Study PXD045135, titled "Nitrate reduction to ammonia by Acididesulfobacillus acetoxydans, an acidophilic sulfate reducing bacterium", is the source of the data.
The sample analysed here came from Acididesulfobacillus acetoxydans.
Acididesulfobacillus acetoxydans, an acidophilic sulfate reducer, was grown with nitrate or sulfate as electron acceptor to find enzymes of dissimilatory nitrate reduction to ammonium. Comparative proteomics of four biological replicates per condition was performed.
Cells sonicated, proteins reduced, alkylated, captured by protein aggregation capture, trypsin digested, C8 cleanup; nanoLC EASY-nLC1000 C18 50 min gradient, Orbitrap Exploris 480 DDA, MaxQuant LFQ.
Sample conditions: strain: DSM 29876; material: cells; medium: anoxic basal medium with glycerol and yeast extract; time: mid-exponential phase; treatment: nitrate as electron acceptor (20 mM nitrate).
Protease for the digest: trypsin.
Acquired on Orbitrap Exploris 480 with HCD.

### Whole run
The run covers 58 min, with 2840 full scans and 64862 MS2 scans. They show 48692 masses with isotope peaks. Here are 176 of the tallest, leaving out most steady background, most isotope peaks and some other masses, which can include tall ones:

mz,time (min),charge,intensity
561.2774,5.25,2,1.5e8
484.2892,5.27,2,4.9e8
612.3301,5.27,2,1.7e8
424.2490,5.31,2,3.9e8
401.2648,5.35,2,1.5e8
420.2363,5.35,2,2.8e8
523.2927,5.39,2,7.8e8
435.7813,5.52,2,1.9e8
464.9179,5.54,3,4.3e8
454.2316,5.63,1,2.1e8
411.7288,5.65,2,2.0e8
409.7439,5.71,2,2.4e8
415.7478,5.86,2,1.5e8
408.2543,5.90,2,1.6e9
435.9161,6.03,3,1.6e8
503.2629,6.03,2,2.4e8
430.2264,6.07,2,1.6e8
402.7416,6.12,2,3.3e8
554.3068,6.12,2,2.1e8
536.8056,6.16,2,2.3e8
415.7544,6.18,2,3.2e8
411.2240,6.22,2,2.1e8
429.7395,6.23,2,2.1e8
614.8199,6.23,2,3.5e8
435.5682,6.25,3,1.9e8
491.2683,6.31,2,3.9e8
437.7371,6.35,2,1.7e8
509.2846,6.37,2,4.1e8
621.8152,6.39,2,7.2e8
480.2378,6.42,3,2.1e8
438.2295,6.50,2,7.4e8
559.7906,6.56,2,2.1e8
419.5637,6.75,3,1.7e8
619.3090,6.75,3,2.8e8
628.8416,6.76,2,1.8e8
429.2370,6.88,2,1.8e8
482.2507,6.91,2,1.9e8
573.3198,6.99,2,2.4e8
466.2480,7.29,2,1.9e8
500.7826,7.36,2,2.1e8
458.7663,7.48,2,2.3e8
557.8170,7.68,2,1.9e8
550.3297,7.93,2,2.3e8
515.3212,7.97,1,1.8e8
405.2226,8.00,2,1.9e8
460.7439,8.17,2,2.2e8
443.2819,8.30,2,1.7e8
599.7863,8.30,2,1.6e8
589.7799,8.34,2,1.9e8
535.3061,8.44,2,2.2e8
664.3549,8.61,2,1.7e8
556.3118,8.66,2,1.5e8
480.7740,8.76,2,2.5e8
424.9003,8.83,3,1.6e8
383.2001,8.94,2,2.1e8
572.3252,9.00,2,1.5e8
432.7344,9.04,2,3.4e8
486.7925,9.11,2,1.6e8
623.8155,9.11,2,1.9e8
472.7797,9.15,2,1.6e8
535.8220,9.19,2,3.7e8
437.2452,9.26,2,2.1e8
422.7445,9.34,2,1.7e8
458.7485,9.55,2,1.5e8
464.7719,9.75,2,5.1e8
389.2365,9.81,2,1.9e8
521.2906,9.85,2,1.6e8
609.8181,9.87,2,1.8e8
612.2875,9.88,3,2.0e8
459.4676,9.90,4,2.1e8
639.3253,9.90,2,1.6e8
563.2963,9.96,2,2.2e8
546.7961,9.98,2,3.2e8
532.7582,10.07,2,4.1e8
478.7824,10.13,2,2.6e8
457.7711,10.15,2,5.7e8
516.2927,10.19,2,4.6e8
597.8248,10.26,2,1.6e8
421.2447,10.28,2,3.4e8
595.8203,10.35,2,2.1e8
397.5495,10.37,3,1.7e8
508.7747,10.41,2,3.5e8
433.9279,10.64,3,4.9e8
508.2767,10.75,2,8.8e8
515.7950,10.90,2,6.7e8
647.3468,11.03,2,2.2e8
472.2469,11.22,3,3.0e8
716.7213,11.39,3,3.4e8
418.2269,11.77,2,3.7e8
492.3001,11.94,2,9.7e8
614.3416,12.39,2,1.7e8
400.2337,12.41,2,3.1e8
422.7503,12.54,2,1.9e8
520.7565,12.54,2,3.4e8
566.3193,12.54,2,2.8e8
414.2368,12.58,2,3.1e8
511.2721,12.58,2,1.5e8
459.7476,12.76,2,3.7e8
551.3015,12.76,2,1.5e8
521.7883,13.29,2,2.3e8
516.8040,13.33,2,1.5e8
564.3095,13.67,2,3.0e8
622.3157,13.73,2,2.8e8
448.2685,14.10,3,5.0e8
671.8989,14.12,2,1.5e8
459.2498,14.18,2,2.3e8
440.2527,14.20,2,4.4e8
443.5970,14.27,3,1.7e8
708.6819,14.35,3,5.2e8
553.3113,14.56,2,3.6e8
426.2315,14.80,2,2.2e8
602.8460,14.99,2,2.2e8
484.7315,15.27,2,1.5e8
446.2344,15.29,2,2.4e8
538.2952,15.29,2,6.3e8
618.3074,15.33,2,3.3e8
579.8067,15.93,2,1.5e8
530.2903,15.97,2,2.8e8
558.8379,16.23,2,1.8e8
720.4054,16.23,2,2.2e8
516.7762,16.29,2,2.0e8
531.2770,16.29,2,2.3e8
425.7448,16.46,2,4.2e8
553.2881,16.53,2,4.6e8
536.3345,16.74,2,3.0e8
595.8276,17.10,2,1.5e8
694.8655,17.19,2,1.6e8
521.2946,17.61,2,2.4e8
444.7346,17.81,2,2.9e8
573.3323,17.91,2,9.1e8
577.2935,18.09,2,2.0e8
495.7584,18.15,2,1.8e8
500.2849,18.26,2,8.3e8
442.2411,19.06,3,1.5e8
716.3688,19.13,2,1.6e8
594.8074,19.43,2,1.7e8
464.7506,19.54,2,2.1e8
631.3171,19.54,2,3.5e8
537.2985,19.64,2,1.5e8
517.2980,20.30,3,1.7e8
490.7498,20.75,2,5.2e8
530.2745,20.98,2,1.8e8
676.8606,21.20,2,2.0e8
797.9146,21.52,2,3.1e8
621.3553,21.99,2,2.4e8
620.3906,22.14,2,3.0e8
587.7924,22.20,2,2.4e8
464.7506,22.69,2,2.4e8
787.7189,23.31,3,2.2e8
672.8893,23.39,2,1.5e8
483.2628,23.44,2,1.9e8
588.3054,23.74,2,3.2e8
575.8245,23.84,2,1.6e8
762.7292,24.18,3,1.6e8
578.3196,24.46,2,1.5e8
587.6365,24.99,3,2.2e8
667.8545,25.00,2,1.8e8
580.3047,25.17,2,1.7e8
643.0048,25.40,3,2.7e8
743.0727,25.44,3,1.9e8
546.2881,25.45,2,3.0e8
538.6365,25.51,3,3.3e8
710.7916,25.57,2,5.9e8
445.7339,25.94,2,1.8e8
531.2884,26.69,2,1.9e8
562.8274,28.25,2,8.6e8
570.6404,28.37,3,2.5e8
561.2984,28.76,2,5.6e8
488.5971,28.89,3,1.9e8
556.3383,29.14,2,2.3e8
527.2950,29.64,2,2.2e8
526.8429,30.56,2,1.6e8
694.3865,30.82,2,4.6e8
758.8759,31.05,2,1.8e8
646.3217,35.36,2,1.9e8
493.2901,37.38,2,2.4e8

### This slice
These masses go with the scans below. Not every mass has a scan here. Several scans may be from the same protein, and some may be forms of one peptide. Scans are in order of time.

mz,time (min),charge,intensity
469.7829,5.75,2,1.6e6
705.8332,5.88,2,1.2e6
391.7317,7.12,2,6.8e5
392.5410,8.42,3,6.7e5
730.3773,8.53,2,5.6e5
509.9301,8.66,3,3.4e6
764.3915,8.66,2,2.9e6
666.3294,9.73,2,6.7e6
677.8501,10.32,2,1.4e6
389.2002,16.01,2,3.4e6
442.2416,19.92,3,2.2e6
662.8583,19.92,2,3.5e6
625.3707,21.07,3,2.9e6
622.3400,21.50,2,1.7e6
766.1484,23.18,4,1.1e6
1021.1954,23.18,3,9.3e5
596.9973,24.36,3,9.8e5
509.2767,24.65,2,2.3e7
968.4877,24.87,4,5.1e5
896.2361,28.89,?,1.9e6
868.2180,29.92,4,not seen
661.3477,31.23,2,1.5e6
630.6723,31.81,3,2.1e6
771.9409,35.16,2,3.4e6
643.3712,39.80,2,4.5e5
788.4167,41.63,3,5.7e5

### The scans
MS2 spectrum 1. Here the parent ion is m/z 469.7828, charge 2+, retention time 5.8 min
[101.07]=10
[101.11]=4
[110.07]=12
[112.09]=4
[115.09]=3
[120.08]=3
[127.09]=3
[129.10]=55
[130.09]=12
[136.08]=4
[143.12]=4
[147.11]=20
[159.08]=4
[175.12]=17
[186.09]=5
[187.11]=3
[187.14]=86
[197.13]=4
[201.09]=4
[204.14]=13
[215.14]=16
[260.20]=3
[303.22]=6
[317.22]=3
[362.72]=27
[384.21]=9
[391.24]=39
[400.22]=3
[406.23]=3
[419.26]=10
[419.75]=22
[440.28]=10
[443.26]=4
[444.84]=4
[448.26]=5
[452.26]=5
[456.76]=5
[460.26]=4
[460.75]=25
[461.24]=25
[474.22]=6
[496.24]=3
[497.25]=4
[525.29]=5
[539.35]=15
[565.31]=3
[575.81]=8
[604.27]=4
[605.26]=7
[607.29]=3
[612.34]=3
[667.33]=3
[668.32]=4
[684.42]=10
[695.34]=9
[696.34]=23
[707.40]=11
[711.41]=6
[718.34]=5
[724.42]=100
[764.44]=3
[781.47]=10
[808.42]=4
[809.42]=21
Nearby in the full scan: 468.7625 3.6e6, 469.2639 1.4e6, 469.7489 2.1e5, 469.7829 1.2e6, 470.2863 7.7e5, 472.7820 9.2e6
What each peak is: 101.07 imm. Q; 101.11 imm. K; 110.07 imm. H; 112.09 imm. R-NH3; 175.12 y1; 186.09 internal GQ; 187.14 a2; 197.13 b2-H2O; 215.14 b2; 303.22 y2; 362.72 y6 2+; 400.22 b4; 419.26 y7 2+; 440.28 y3; 539.35 y4; 707.40 y6-NH3; 724.42 y6; 764.44 b7
Peptide call: TIGQVHKR
P(correct): 99%
Source protein: Methyl-accepting chemotaxis protein (DEACI_0123, A0A8S0XUJ7)

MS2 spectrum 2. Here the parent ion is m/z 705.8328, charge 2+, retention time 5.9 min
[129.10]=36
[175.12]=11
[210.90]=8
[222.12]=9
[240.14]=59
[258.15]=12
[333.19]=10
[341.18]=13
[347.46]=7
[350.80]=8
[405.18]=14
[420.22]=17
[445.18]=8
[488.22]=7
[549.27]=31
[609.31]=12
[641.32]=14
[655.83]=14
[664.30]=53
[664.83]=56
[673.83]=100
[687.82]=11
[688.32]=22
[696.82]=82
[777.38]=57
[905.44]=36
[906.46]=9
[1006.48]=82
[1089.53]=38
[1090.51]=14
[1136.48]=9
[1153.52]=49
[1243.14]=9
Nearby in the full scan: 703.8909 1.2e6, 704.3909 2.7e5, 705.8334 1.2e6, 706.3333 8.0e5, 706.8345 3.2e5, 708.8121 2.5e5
What each peak is: 175.12 y1; 240.14 b2-H2O; 258.15 b2; 333.19 y3; 341.18 b3-CH4SO; 405.18 b3; 420.22 y4; 488.22 b4-H2O; 549.27 y5; 609.31 y11-CH4SO 2+; 641.32 y11 2+; 664.30 y6; 673.83 prec-CH4SO 2+; 696.82 prec-H2O 2+; 777.38 y7; 905.44 y8; 1006.48 y9; 1089.53 y10-CH4SO; 1136.48 y10-NH3; 1153.52 y10
Peptide call: EKM[Oxidation]TQLDESSAR
P(correct): 99%
Source protein: Methyl-accepting chemotaxis protein (DEACI_0123, A0A8S0XUJ7)

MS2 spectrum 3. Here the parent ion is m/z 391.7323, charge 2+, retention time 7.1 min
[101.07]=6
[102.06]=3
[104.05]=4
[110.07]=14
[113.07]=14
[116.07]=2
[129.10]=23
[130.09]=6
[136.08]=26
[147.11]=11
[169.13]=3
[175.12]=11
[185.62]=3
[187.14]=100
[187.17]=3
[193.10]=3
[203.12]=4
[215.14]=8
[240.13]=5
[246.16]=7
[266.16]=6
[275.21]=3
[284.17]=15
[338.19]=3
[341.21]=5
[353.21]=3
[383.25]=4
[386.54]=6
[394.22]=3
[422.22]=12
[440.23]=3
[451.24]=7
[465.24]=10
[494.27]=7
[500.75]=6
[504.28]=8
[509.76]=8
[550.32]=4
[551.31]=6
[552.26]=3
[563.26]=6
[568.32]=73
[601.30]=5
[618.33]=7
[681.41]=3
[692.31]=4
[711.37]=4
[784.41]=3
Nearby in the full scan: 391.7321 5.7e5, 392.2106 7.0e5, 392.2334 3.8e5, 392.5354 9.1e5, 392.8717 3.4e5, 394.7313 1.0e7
Compared with scan 1, the neutral mass is about 156.10 Da lighter. Shared peaks include scan 1's b2. Shifted by that mass, divided by the ion's charge: scan 1's y2 to 147.11 (y1 here), y3 to 284.17 (y2 here), y4 to 383.25 (y3 here), y6 to 568.32 (y5 here), y7 2+ to 341.21 (y6 2+ here).
What each peak is: 101.07 imm. Q; 110.07 imm. H; 129.10 y1-H2O; 130.09 y1-NH3; 147.11 y1; 187.14 a2; 215.14 b2; 266.16 y2-H2O; 284.17 y2; 341.21 y6 2+; 383.25 y3; 422.22 internal GQVH; 568.32 y5; 681.41 y6
Peptide call: TIGQVHK
P(correct): 98%
Source protein: Methyl-accepting chemotaxis protein (DEACI_0123, A0A8S0XUJ7)

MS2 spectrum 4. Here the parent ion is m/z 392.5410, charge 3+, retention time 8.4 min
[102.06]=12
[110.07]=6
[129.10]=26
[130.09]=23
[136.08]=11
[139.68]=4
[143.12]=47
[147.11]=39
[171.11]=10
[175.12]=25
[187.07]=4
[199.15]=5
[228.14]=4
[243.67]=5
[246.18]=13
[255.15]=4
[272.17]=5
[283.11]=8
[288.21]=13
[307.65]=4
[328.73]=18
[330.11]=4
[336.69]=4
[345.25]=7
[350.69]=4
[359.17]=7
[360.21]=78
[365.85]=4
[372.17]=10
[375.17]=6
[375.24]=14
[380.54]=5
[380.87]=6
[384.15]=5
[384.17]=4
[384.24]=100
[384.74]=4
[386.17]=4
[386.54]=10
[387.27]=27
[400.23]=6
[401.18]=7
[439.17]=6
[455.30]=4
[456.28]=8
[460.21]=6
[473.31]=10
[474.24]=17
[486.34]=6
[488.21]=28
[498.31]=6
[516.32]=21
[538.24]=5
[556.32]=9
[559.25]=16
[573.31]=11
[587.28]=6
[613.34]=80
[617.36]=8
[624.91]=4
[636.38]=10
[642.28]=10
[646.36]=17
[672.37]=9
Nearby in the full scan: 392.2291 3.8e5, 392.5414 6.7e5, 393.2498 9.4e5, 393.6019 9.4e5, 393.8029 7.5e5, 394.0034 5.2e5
What each peak is: 102.06 imm. E; 175.12 y1; 288.21 y2; 359.17 b3; 386.17 b7-H2O 2+; 386.54 prec-H2O 3+; 387.27 y3; 460.21 a4; 488.21 b4; 498.31 y4-H2O; 516.32 y4; 559.25 b5; 617.36 y5; 642.28 b6-H2O
Peptide call: SRDEATEVIR
P(correct): 99%
Source protein: Endonuclease MutS2 (mutS2, A0A8S0XAJ9)

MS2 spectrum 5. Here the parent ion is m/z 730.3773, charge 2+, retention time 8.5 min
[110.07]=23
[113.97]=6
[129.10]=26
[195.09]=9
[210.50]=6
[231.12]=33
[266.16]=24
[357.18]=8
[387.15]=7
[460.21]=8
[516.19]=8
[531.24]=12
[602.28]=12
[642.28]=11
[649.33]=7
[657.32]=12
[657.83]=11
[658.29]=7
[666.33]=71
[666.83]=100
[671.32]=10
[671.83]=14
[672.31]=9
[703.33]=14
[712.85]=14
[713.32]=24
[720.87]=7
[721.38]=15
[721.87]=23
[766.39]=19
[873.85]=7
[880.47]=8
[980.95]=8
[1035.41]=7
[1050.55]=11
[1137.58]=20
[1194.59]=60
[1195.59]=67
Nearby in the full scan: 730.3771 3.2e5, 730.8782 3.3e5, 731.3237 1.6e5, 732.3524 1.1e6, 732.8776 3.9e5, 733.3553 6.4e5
What each peak is: 110.07 imm. H; 266.16 b2; 657.32 y13-H2O 2+; 666.33 y13 2+; 666.83 y13 2+ isotope; 721.38 prec-H2O 2+; 721.87 prec-NH3 2+; 766.39 y7; 1050.55 y10; 1137.58 y11; 1194.59 y12; 1195.59 y12 isotope
Peptide call: KHGSGNIGTTNAFR
P(correct): 90%
Source protein: Glycerol-3-phosphate acyltransferase (plsY, A0A8S0XY17)

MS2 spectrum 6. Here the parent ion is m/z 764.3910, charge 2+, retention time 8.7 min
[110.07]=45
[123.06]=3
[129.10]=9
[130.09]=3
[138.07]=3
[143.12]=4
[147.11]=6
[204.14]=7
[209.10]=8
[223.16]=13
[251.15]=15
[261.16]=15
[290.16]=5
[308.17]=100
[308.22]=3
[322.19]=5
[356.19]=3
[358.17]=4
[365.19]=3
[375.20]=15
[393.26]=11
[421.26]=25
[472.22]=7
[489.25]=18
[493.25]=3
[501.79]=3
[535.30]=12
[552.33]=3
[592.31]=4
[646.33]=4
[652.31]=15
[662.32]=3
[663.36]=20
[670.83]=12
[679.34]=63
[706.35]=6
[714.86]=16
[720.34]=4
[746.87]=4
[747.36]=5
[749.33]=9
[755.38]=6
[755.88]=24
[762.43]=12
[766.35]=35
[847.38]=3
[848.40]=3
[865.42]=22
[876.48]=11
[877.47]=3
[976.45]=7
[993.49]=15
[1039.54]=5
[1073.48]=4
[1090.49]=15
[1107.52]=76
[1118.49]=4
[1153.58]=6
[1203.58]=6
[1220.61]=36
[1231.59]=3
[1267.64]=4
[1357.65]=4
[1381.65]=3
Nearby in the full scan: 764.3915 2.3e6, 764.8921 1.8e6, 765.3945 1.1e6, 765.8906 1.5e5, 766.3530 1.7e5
What each peak is: 110.07 imm. H; 129.10 y1-H2O; 130.09 y1-NH3; 143.12 a2; 147.11 y1; 204.14 y2; 209.10 internal AH; 223.16 internal HI-CO; 251.15 internal HI; 261.16 y3; 290.16 b3-H2O; 308.17 b3; 322.19 internal AHI; 356.19 internal INQ; 358.17 y4-NH3; 365.19 internal HIN; 375.20 y4; 393.26 a4; 421.26 b4; 472.22 y5-NH3; 489.25 y5; 493.25 internal HINQ; 535.30 b5; 646.33 b6-NH3; 652.31 y6; 663.36 b6; 670.83 y12-NH3 2+; 679.34 y12 2+; 706.35 y13-NH3 2+; 714.86 y13 2+; 749.33 y7-NH3; 755.38 prec-H2O 2+; 755.88 prec-NH3 2+; 762.43 b7; 766.35 y7; 848.40 y8-NH3; 865.42 y8; 876.48 b8; 976.45 y9-NH3; 993.49 y9; 1039.54 b9; 1090.49 y10-NH3; 1107.52 y10; 1153.58 b10; 1203.58 y11-NH3; 1220.61 y11
Peptide call: VAHINQVNYNNGGK
P(correct): 99%
Source protein: Glycosyl transferase, family 1 (DEACI_0194, A0A8S0W1M8)

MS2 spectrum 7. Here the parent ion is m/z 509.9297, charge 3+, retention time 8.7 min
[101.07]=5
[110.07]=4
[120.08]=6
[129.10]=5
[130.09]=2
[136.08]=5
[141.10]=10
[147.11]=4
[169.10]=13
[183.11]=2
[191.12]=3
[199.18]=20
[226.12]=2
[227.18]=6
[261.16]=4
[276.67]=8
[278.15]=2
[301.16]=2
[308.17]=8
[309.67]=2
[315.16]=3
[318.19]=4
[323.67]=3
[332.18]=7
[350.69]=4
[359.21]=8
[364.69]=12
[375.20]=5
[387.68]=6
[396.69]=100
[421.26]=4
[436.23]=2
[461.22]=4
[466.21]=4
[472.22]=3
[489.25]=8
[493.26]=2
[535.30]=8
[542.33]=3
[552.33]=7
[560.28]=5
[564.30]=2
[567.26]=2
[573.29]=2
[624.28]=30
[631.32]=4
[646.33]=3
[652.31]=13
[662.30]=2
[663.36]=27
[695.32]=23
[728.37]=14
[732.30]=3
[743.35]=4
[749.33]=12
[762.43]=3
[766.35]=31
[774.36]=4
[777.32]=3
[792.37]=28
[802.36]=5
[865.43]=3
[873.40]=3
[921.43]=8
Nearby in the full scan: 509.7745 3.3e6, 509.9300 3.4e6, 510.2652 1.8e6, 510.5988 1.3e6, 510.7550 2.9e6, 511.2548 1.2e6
Same neutral mass as scan 6, in a different charge state and at about the same time. Recurring here: scan 6's b7, y1, y3, y4, y5, y6, y7 and y8.
What each peak is: 101.07 imm. Q; 110.07 imm. H; 129.10 y1-H2O; 130.09 y1-NH3; 136.08 imm. Y; 147.11 y1; 261.16 y3; 308.17 b3; 323.67 b6-NH3 2+; 332.18 b6 2+; 375.20 y4; 421.26 b4; 436.23 internal AHIN; 472.22 y5-NH3; 489.25 y5; 493.26 internal HINQ; 535.30 b5; 646.33 b6-NH3; 652.31 y6; 663.36 b6; 749.33 y7-NH3; 762.43 b7; 766.35 y7; 865.43 y8
Peptide call: VAHINQVNYNNGGK
P(correct): 99%
Source protein: Glycosyl transferase, family 1 (DEACI_0194, A0A8S0W1M8)
Probable second peptide in the scan: LIPAGTGM[Oxidation]SR [z=2] - 227.18 b2; 466.21 y4; 567.26 y5; 624.28 y6; 695.32 y7; 792.37 y8

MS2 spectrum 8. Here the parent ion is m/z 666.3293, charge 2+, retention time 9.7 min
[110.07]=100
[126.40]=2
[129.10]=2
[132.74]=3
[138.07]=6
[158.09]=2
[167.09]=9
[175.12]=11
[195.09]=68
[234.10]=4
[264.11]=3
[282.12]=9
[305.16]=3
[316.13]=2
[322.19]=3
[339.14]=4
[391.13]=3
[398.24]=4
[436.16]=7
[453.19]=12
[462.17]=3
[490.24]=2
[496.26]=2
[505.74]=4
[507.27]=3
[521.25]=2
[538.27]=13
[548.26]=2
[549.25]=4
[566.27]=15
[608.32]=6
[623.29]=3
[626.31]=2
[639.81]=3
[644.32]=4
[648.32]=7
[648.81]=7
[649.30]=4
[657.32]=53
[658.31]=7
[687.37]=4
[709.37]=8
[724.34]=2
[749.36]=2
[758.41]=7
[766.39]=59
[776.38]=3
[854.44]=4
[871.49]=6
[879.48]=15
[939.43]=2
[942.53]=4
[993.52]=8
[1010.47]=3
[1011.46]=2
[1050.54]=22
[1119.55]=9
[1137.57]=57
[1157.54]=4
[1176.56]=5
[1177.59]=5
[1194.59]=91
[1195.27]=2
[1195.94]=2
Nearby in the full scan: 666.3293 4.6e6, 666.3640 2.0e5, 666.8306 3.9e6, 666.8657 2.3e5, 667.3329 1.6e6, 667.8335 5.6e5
Compared with scan 5, this peptide measures about 128.10 Da lighter. The peaks in common include that scan's y7, y10, y11 and y12.
What each peak is: 110.07 imm. H; 158.09 y1-NH3; 167.09 a2; 175.12 y1; 195.09 b2; 264.11 b3-H2O; 282.12 b3; 305.16 y2-NH3; 316.13 internal GSGN; 322.19 y2; 339.14 b4; 436.16 b5-NH3; 453.19 b5; 490.24 y4-NH3; 505.74 b11 2+; 507.27 y4; 538.27 a6; 548.26 b6-H2O; 549.25 b6-NH3; 566.27 b6; 608.32 y5; 623.29 b7; 657.32 prec-H2O 2+; 709.37 y6; 724.34 b8; 749.36 y7-NH3; 766.39 y7; 879.48 y8; 939.43 b10; 993.52 y9; 1010.47 b11; 1050.54 y10; 1119.55 y11-H2O; 1137.57 y11; 1157.54 b12; 1194.59 y12
Peptide call: HGSGNIGTTNAFR
P(correct): 99%
Source protein: Glycerol-3-phosphate acyltransferase (plsY, A0A8S0XY17)

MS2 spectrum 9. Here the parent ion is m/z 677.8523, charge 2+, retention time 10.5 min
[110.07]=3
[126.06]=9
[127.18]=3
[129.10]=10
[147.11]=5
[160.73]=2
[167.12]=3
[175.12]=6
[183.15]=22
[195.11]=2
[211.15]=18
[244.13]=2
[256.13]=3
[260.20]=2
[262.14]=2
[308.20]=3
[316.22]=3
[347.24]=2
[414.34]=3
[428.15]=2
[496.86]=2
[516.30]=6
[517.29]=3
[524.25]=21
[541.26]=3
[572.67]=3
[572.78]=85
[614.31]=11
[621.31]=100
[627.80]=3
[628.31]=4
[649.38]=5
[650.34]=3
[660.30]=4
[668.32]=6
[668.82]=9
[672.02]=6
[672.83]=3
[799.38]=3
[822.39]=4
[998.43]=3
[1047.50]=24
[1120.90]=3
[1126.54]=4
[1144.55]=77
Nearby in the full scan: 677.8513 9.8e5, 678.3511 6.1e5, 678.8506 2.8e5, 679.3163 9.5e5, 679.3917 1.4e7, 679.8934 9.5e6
What each peak is: 129.10 y1-H2O; 147.11 y1; 183.15 a2; 211.15 b2; 260.20 y2; 308.20 b3; 524.25 y10 2+; 572.78 y11 2+; 621.31 y12 2+; 650.34 y6; 822.39 y8; 1047.50 y10; 1126.54 y11-H2O; 1144.55 y11
Peptide call: IPPPQGDDSTSLK
P(correct): 99%
Source protein: Elongation factor 4 (lepA, A0A8S0XA00)

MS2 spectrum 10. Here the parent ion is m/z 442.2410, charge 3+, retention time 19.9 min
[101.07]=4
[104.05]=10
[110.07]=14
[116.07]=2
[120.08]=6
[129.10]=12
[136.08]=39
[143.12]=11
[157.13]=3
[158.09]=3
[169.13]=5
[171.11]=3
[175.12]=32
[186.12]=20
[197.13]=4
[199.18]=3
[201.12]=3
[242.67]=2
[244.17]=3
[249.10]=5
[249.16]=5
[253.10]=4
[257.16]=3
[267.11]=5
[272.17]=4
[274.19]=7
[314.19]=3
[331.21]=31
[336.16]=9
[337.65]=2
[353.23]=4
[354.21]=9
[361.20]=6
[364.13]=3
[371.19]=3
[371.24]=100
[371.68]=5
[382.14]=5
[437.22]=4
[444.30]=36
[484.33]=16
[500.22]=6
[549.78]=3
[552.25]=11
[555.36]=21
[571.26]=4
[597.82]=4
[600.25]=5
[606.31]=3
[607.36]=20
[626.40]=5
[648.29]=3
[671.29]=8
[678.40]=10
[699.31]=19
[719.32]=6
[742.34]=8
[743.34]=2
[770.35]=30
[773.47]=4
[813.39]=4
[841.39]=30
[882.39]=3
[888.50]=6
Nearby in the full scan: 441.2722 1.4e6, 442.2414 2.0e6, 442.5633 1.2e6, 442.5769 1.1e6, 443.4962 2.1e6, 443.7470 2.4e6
What each peak is: 110.07 imm. H; 120.08 imm. F; 143.12 a2; 158.09 y1-NH3; 169.13 internal PV-CO; 171.11 b2; 175.12 y1; 186.12 y3 2+; 197.13 internal PV; 242.67 y4 2+; 249.10 internal EH-H2O; 253.10 internal HD; 257.16 y2-NH3; 267.11 internal EH; 274.19 y2; 353.23 y3-H2O; 354.21 y3-NH3; 364.13 internal EHD-H2O; 371.24 y3; 382.14 internal EHD; 437.22 b4; 484.33 y4; 552.25 b5; 555.36 y5; 626.40 y6; 699.31 b6; 770.35 b7; 773.47 y7; 813.39 a8; 841.39 b8; 888.50 y8
Peptide call: AVEHDFAALPVR
P(correct): 99%
Source protein: Acyl-ACP thioesterase (DEACI_1555, A0A8S0WG58)
Probable second peptide in the scan: MKEMQAYIGVR [z=3] - 331.21 y3; 444.30 y4; 607.36 y5; 648.29 b5; 678.40 y6; 719.32 b6; 882.39 b7

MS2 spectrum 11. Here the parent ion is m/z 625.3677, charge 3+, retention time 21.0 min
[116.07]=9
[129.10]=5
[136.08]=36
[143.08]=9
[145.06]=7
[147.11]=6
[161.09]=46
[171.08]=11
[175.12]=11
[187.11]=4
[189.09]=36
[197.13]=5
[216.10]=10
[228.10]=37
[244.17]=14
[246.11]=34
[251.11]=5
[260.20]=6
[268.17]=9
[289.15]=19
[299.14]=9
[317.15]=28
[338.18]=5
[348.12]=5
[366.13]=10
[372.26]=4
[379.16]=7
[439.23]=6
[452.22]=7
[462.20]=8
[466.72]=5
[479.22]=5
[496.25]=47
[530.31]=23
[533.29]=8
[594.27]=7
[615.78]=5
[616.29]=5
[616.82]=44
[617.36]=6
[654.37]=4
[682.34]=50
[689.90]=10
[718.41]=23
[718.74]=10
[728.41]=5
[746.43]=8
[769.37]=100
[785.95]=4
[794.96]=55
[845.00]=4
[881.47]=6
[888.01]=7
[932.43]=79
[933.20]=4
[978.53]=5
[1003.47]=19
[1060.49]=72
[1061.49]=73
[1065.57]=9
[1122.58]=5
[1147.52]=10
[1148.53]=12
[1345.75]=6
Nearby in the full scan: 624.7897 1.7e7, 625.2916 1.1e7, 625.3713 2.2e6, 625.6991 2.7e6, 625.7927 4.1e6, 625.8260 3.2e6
What each peak is: 129.10 y1-H2O; 147.11 y1; 187.11 b2; 244.17 y2; 268.17 b3-H2O; 372.26 y3; 530.31 y14 3+; 654.37 y11 2+; 689.90 y12 2+; 746.43 y13 2+; 785.95 y14-H2O 2+; 794.96 y14 2+; 888.01 y16 2+
Peptide call: VSVPLAELRPVPEDKPK
P(correct): 90%
Source protein: Endonuclease MutS2 (mutS2, A0A8S0XAJ9)
Probable second peptide in the scan: TSGAYSWGTYR [z=2] - 175.12 y1; 189.09 b2; 246.11 b3; 317.15 b4; 338.18 y2; 439.23 y3; 496.25 y4; 682.34 y5; 769.37 y6; 932.43 y7; 1060.49 y9; 1147.52 y10

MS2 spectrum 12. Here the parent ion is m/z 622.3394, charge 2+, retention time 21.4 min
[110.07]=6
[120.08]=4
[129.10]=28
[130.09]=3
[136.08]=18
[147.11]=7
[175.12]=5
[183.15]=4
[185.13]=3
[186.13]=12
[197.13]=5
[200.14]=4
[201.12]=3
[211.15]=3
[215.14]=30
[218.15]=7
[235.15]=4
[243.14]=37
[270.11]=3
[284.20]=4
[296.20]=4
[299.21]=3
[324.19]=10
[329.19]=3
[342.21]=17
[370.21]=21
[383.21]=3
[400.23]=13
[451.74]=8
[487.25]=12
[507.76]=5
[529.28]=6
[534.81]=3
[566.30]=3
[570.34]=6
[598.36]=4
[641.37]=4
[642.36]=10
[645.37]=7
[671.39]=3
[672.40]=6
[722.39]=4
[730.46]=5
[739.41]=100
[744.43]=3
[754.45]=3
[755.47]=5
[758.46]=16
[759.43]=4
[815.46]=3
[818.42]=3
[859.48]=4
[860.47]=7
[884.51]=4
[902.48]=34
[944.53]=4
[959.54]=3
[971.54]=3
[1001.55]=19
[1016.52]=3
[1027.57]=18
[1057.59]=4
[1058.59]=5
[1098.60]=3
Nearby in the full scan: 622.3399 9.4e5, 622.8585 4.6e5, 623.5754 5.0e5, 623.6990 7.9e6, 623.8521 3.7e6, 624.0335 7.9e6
What each peak is: 136.08 imm. Y; 175.12 y1; 183.15 internal PI-CO; 211.15 internal PI; 215.14 a2; 243.14 b2; 324.19 b3-H2O; 342.21 b3; 370.21 y6 2+; 383.21 y3-NH3; 400.23 y3; 451.74 y7 2+; 487.25 b4-H2O; 529.28 y4; 642.36 y5; 722.39 y6-NH3; 739.41 y6; 902.48 y7; 1001.55 y8
Peptide call: EIVYPIEPQR
P(correct): 99%
Source protein: Endonuclease MutS2 (mutS2, A0A8S0XAJ9)

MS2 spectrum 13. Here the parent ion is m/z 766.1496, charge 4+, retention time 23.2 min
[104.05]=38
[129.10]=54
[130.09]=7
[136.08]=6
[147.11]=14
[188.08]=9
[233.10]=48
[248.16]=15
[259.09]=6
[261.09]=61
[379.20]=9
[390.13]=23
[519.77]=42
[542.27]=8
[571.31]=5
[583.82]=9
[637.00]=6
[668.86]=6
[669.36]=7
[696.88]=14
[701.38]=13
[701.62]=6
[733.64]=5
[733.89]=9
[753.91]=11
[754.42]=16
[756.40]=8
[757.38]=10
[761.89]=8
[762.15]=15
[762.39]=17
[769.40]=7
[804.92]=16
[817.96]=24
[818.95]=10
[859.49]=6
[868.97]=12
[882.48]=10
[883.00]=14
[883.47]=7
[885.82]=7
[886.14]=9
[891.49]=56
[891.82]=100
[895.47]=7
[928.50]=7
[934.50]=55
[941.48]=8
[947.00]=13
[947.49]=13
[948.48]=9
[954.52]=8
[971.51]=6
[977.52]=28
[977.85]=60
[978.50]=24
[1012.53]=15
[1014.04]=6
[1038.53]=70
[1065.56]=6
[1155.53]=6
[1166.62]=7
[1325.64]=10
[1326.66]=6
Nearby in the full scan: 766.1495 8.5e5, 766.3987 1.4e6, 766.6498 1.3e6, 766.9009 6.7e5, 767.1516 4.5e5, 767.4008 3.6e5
What each peak is: 104.05 imm. M; 129.10 y1-H2O; 130.09 y1-NH3; 136.08 imm. Y; 147.11 y1; 233.10 a2; 248.16 y2; 259.09 internal EE; 261.09 b2; 379.20 y3; 390.13 b3; 519.77 y9 2+; 542.27 y4; 583.82 y10 2+; 668.86 y24 4+; 756.40 y6; 761.89 prec-NH3 4+; 769.40 y13 2+; 804.92 y14 2+; 868.97 y15 2+; 891.49 y24 3+; 891.82 y24 3+ isotope; 934.50 y25 3+; 941.48 y8; 948.48 b17 2+; 977.52 y26 3+; 977.85 y26 3+ isotope; 1012.53 b18 2+; 1038.53 y9; 1155.53 b10; 1166.62 y10; 1325.64 b12
Peptide call: MEEPMRPQGVGLKAEELKPGQTLYMTK
P(correct): 99%
Source protein: Endonuclease MutS2 (mutS2, A0A8S0XAJ9)

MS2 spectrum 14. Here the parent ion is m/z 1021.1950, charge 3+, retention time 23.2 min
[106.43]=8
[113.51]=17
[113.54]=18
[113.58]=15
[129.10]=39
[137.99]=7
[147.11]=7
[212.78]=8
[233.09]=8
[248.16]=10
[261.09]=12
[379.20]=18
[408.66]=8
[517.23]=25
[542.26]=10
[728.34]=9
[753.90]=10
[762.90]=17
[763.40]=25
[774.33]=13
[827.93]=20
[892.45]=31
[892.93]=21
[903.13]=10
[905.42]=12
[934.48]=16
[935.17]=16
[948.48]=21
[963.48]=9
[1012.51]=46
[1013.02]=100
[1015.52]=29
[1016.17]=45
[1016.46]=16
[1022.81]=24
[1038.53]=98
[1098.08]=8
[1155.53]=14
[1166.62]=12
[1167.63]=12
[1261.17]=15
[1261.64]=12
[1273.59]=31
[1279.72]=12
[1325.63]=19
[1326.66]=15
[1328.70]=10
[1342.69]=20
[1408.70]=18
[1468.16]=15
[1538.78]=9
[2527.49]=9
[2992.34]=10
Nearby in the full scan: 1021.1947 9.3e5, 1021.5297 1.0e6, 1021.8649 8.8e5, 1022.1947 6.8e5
The same neutral mass as scan 13, at another charge and at about the same time. The peaks in common include scan 13's b17 2+, b18 2+, y1, y2, y3, y4, y9 and y10.
What each peak is: 129.10 y1-H2O; 147.11 y1; 233.09 a2; 248.16 y2; 261.09 b2; 379.20 y3; 542.26 y4; 762.90 b14 2+; 763.40 b14 2+ isotope; 774.33 b6; 948.48 b17 2+; 1012.51 b18 2+; 1013.02 b18 2+ isotope; 1015.52 prec-NH3 3+; 1038.53 y9; 1155.53 b10; 1166.62 y10; 1167.63 y10 isotope; 1279.72 y11; 1325.63 b12
Peptide call: MEEPMRPQGVGLKAEELKPGQTLYMTK
P(correct): 90%
Source protein: Endonuclease MutS2 (mutS2, A0A8S0XAJ9)

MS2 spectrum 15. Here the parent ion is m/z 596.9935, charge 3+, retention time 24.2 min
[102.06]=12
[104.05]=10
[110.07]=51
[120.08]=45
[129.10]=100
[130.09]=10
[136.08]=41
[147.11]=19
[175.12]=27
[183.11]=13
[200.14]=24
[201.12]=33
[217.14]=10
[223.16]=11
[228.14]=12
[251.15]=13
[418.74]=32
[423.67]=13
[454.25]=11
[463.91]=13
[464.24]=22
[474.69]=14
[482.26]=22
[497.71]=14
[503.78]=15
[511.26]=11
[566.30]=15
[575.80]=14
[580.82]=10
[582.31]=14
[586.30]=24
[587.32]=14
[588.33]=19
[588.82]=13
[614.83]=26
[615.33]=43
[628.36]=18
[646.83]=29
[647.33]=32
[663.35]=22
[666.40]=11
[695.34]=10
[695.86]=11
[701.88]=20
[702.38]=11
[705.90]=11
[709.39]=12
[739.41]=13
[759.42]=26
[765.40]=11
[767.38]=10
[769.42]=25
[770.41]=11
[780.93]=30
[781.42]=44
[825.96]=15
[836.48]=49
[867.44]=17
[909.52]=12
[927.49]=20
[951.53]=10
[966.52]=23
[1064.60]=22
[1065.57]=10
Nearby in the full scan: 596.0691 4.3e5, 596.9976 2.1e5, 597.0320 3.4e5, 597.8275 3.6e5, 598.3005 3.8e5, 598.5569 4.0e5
What each peak is: 102.06 a1; 110.07 imm. H; 120.08 imm. F; 129.10 y1-H2O; 130.09 y1-NH3; 147.11 y1; 201.12 a2; 464.24 y9 2+; 511.26 y5-H2O; 586.30 y6; 628.36 y12 2+; 647.33 b6; 701.88 y13 2+; 780.93 y15 2+; 927.49 y9
Peptide call: EVSAFLSKDLLGSHTGK
P(correct): 90%
Source protein: Glycosyl transferase, family 1 (DEACI_0194, A0A8S0W1M8)
Probable second peptide in the scan: HIEVTDALKDYVTKR [z=3] - 175.12 y1; 251.15 b2; 666.40 y5; 695.34 b6; 781.42 y6; 909.52 y7

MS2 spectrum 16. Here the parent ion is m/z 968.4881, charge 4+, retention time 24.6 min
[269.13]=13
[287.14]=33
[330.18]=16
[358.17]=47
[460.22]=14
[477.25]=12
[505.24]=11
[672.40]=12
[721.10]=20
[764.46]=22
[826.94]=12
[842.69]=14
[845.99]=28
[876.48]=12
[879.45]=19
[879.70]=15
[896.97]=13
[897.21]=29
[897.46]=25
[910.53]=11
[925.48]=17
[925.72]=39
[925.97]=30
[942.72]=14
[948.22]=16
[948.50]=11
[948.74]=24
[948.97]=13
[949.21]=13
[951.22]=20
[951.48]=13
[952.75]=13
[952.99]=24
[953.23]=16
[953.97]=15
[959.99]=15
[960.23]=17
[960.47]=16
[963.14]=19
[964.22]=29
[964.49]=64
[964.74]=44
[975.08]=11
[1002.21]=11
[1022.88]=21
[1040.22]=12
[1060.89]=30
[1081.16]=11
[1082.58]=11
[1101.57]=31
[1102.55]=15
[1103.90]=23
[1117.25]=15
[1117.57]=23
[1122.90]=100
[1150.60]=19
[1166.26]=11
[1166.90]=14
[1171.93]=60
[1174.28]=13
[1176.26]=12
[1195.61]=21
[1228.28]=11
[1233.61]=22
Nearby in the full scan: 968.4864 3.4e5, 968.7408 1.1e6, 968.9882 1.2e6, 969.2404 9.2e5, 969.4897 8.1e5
What each peak is: no ion series assigned
Peptide call: none found

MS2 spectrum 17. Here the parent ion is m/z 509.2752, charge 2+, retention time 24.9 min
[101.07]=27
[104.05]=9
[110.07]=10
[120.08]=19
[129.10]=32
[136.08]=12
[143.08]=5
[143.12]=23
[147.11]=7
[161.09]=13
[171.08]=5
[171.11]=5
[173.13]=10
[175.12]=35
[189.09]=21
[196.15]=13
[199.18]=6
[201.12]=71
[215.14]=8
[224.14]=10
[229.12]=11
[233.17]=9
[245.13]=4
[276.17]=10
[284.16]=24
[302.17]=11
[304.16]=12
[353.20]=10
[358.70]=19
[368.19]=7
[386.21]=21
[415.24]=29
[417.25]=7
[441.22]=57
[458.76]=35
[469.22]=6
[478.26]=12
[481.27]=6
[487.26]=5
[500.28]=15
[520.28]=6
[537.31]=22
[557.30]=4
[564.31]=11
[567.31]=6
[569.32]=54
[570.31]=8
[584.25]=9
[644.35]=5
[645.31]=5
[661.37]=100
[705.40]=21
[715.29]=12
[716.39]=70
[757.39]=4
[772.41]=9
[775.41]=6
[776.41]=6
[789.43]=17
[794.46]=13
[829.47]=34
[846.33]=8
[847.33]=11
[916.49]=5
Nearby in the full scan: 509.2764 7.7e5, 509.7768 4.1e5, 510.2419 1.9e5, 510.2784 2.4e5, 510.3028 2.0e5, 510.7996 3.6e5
What each peak is: 101.07 imm. Q; 120.08 imm. F; 175.12 y1; 201.12 a2; 229.12 b2; 304.16 y2; 386.21 y6-H2O 2+; 417.25 y3; 564.31 y4; 644.35 y5-NH3; 661.37 y5; 772.41 y6-NH3; 789.43 y6
Peptide call: DIQPFLER
P(correct): 99%
Source protein: Endonuclease MutS2 (mutS2, A0A8S0XAJ9)
Probable second peptide in the scan: GIMMDMYR [z=2] - 171.11 b2; 469.22 y3; 584.25 y4; 715.29 y5; 846.33 y6

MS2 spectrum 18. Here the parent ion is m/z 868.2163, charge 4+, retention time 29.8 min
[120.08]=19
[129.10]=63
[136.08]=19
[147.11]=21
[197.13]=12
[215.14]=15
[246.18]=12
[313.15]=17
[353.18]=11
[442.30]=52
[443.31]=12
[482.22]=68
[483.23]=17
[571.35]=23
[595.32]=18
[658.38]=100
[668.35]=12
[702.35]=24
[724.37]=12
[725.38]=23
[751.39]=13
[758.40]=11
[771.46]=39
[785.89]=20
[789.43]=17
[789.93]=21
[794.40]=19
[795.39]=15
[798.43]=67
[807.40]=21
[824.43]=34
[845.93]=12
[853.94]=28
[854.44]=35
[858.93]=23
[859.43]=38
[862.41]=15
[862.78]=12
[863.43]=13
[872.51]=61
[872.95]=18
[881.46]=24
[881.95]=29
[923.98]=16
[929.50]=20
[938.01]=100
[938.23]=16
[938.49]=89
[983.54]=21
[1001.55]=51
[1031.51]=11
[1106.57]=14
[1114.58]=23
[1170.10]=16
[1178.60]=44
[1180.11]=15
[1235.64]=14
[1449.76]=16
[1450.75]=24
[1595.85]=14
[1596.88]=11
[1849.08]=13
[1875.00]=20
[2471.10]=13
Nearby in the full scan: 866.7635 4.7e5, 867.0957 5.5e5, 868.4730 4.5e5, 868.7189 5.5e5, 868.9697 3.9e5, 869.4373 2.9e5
What each peak is: 120.08 imm. F; 129.10 y1-H2O; 147.11 y1; 197.13 internal PV; 215.14 internal TI; 246.18 y2; 313.15 internal NPT; 353.18 internal PPSA; 442.30 y4; 482.22 internal PPSAE; 571.35 y5; 658.38 y6; 668.35 b12 2+; 725.38 b13 2+; 771.46 y7; 789.43 y15-H2O 2+; 789.93 y15-NH3 2+; 798.43 y15 2+; 824.43 b15 2+; 872.51 y8; 872.95 b16-NH3 2+; 881.46 b16 2+; 881.95 b16 2+ isotope; 929.50 b17-NH3 2+; 938.01 b17 2+; 983.54 y9-H2O; 1001.55 y9; 1170.10 b22-NH3 2+; 1178.60 b22 2+; 1449.76 b13; 1595.85 y15; 1875.00 b17
Peptide call: VKPLHGQVFDVDNPTNLPPSAEIETISEPVVK
P(correct): 90%
Source protein: Elongation factor 4 (lepA, A0A8S0XA00)

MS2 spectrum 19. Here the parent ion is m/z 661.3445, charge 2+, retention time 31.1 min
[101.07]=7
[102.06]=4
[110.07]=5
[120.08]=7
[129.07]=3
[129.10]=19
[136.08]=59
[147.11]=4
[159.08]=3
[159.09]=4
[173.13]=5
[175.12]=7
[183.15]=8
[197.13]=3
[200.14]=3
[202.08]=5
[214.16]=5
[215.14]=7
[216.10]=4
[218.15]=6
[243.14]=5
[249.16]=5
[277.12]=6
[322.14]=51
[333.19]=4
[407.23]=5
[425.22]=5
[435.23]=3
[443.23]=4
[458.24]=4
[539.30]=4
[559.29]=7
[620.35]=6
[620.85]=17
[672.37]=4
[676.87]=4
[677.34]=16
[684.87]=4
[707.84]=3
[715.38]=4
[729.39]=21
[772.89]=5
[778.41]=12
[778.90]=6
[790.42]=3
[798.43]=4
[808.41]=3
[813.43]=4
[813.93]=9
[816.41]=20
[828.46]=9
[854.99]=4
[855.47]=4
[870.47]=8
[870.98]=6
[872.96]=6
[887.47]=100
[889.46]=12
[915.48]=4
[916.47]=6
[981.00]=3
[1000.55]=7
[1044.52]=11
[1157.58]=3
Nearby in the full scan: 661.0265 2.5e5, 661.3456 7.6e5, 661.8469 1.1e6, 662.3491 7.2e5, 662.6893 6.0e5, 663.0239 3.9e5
What each peak is: 102.06 imm. E; 120.08 imm. F; 136.08 imm. Y; 159.08 b2; 175.12 y1; 277.12 internal EF; 322.14 b3; 435.23 b4; 677.34 y5; 790.42 y6; 887.47 y7; 1000.55 y8
Peptide call: TGYIPLPEFER
P(correct): 99%
Source protein: Glycosyl transferase, family 1 (DEACI_0194, A0A8S0W1M8)

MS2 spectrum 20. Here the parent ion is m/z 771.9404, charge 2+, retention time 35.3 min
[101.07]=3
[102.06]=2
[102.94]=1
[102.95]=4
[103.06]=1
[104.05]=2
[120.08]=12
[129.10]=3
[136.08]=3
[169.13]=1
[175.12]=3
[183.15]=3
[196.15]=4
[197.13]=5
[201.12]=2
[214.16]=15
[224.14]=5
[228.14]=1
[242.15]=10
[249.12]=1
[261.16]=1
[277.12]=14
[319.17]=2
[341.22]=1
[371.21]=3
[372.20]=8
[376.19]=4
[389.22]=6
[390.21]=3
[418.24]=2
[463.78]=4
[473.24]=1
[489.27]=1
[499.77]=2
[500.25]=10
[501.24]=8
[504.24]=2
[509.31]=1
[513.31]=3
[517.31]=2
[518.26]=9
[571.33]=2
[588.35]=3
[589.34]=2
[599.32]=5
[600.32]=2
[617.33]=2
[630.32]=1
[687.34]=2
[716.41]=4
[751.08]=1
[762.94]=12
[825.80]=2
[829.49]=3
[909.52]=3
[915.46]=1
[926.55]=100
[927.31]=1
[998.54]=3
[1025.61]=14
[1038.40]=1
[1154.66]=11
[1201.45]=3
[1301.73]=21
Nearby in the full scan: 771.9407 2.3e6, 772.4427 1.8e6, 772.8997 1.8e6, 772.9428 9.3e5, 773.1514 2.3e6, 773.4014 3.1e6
What each peak is: 101.07 a1; 102.06 imm. E; 120.08 imm. F; 169.13 internal VP-CO; 175.12 y1; 197.13 internal VP; 214.16 a2; 224.14 b2-H2O; 242.15 b2; 249.12 internal FE-CO; 261.16 internal LF; 277.12 internal FE; 319.17 y3; 371.21 b3-H2O; 372.20 b3-NH3; 376.19 internal FEV; 389.22 b3; 390.21 internal LFE; 418.24 y4; 463.78 y9 2+; 473.24 internal FEVP; 489.27 internal LFEV; 500.25 b4-H2O; 501.24 b4-NH3; 509.31 internal PIQAV; 513.31 y10 2+; 517.31 y5; 518.26 b4; 571.33 y6-NH3; 588.35 y6; 589.34 a5; 599.32 b5-H2O; 617.33 b5; 716.41 y7; 762.94 prec-H2O 2+; 829.49 y8; 909.52 y9-NH3; 926.55 y9; 1025.61 y10; 1154.66 y11; 1301.73 y12
Peptide call: QLFEVPIQAVVGSR
P(correct): 99%
Source protein: Elongation factor 4 (lepA, A0A8S0XA00)
Probable second peptide in the scan: AVAVSDIPAEEMALDIGPASAER [z=3] - 341.22 b4; 630.32 y6; 687.34 y7; 915.46 y9

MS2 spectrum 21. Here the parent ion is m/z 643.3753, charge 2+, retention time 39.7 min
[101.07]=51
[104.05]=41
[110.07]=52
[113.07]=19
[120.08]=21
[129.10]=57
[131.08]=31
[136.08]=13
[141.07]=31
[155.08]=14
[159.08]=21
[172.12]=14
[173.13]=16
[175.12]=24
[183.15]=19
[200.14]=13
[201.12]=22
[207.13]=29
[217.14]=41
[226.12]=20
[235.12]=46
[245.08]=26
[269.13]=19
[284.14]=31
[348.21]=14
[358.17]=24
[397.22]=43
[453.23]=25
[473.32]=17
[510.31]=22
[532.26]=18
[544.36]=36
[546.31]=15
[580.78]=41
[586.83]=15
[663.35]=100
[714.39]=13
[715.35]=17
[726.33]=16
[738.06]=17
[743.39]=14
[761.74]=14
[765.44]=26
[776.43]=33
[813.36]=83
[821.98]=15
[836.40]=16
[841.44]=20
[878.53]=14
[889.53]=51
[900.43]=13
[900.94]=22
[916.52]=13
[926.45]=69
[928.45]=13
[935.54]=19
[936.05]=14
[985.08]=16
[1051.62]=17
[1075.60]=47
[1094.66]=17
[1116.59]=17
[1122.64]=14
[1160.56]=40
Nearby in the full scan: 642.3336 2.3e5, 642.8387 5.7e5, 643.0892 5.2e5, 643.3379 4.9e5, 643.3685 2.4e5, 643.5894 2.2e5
What each peak is: 136.08 imm. Y; 175.12 y1; 183.15 a2; 397.22 b3; 510.31 b4; 586.83 y9 2+; 663.35 y5; 776.43 y6; 889.53 y7; 1075.60 y8
Peptide call: LPWLIPEVYR
P(correct): 99%
Source protein: Cell envelope-related function transcriptional attenuator common domain protein (DEACI_2563, A0A8S0W8T5)
Probable second peptide in the scan: GTQAAVLVDRFHIPHISTGDMFR [z=4] - 159.08 b2; 453.23 y3; 726.33 y6; 813.36 y7; 926.45 y8; 1160.56 y10

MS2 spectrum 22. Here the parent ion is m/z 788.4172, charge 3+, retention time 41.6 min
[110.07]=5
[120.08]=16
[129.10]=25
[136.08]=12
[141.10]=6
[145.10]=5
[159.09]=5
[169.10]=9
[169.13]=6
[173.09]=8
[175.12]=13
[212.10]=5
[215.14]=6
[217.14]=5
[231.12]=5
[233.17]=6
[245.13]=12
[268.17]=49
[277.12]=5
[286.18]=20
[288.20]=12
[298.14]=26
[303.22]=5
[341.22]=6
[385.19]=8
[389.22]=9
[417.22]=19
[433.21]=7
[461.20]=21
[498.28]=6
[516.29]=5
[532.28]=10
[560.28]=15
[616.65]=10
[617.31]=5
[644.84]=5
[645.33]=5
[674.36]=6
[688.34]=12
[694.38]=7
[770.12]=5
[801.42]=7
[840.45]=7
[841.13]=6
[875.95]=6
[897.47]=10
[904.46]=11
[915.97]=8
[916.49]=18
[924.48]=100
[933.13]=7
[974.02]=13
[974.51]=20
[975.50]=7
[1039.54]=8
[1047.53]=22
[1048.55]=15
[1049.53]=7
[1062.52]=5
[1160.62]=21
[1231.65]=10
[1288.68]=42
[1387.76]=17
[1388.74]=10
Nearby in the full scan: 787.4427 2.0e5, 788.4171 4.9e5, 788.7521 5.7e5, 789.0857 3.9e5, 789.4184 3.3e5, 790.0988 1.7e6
What each peak is: 136.08 imm. Y; 141.10 internal PA-CO; 145.10 a2; 169.10 internal PA; 173.09 b2; 175.12 y1; 215.14 internal TI; 217.14 internal IM-CO; 231.12 internal MV; 245.13 internal IM; 268.17 b3-H2O; 286.18 b3; 298.14 internal PAE; 303.22 y2; 341.22 internal VGAI; 389.22 a4; 417.22 b4; 461.20 internal PAEY; 498.28 b5-H2O; 516.29 b5; 560.28 internal PAEYV; 644.84 y11 2+; 674.36 y5; 694.38 y12 2+; 840.45 y14 2+; 875.95 y15 2+; 915.97 y16-NH3 2+; 916.49 y7; 924.48 y16 2+; 974.02 y17 2+; 974.51 y17 2+ isotope; 1039.54 y18 2+; 1047.53 y8; 1160.62 y9; 1231.65 y10; 1288.68 y11; 1387.76 y12
Peptide call: ATIMVPAEYVGAIMELNQEKR
P(correct): 99%
Source protein: Elongation factor 4 (lepA, A0A8S0XA00)

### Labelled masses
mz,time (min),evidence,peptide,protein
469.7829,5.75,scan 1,TIGQVHKR,Methyl-accepting chemotaxis protein (A0A8S0XUJ7)
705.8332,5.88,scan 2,EKM[Oxidation]TQLDESSAR,Methyl-accepting chemotaxis protein (A0A8S0XUJ7)
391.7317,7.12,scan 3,TIGQVHK,Methyl-accepting chemotaxis protein (A0A8S0XUJ7)
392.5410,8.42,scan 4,SRDEATEVIR,mutS2
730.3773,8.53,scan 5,KHGSGNIGTTNAFR,plsY
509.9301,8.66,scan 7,VAHINQVNYNNGGK,"Glycosyl transferase, family 1 (A0A8S0W1M8)"
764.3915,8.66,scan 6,VAHINQVNYNNGGK,"Glycosyl transferase, family 1 (A0A8S0W1M8)"
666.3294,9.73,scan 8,HGSGNIGTTNAFR,plsY
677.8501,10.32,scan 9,IPPPQGDDSTSLK,lepA
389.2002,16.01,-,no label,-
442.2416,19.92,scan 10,AVEHDFAALPVR,Acyl-ACP thioesterase (A0A8S0WG58)
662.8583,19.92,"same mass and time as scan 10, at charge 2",AVEHDFAALPVR,Acyl-ACP thioesterase (A0A8S0WG58)
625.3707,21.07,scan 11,VSVPLAELRPVPEDKPK,mutS2
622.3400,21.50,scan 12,EIVYPIEPQR,mutS2
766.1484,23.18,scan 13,MEEPMRPQGVGLKAEELKPGQTLYMTK,mutS2
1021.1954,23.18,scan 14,MEEPMRPQGVGLKAEELKPGQTLYMTK,mutS2
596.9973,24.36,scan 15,EVSAFLSKDLLGSHTGK,"Glycosyl transferase, family 1 (A0A8S0W1M8)"
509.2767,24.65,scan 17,DIQPFLER,mutS2
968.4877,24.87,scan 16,no label,-
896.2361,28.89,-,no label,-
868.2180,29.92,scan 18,VKPLHGQVFDVDNPTNLPPSAEIETISEPVVK,lepA
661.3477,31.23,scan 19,TGYIPLPEFER,"Glycosyl transferase, family 1 (A0A8S0W1M8)"
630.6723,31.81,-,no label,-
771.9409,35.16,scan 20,QLFEVPIQAVVGSR,lepA
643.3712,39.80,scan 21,LPWLIPEVYR,Cell envelope-related function transcriptional attenuator common domain protein (A0A8S0W8T5)
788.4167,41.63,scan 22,ATIMVPAEYVGAIMELNQEKR,lepA

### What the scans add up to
- Scans 1, 2 and 3: 3 peptides of Methyl-accepting chemotaxis protein (DEACI_0123, A0A8S0XUJ7). These scans cover residues 93-100 and 256-267 of its 418 residues.
- Scans 4, 11, 12, 13, 14 and 17: 5 peptides of Endonuclease MutS2 (mutS2, A0A8S0XAJ9). These scans cover residues 72-79, 120-129, 570-579, 623-649 and 675-691 of its 789 residues.
- Scans 5 and 8: 2 peptides of Glycerol-3-phosphate acyltransferase (plsY, A0A8S0XY17). These scans cover residues 32-45 of its 196 residues.
- Scans 6, 7, 15 and 19: 3 peptides of Glycosyl transferase, family 1 (DEACI_0194, A0A8S0W1M8). These scans cover residues 190-203, 277-287 and 387-403 of its 436 residues.
- Scans 9, 18, 20 and 22: 4 peptides of Elongation factor 4 (lepA, A0A8S0XA00). These scans cover residues 184-196, 378-430 and 527-540 of its 601 residues.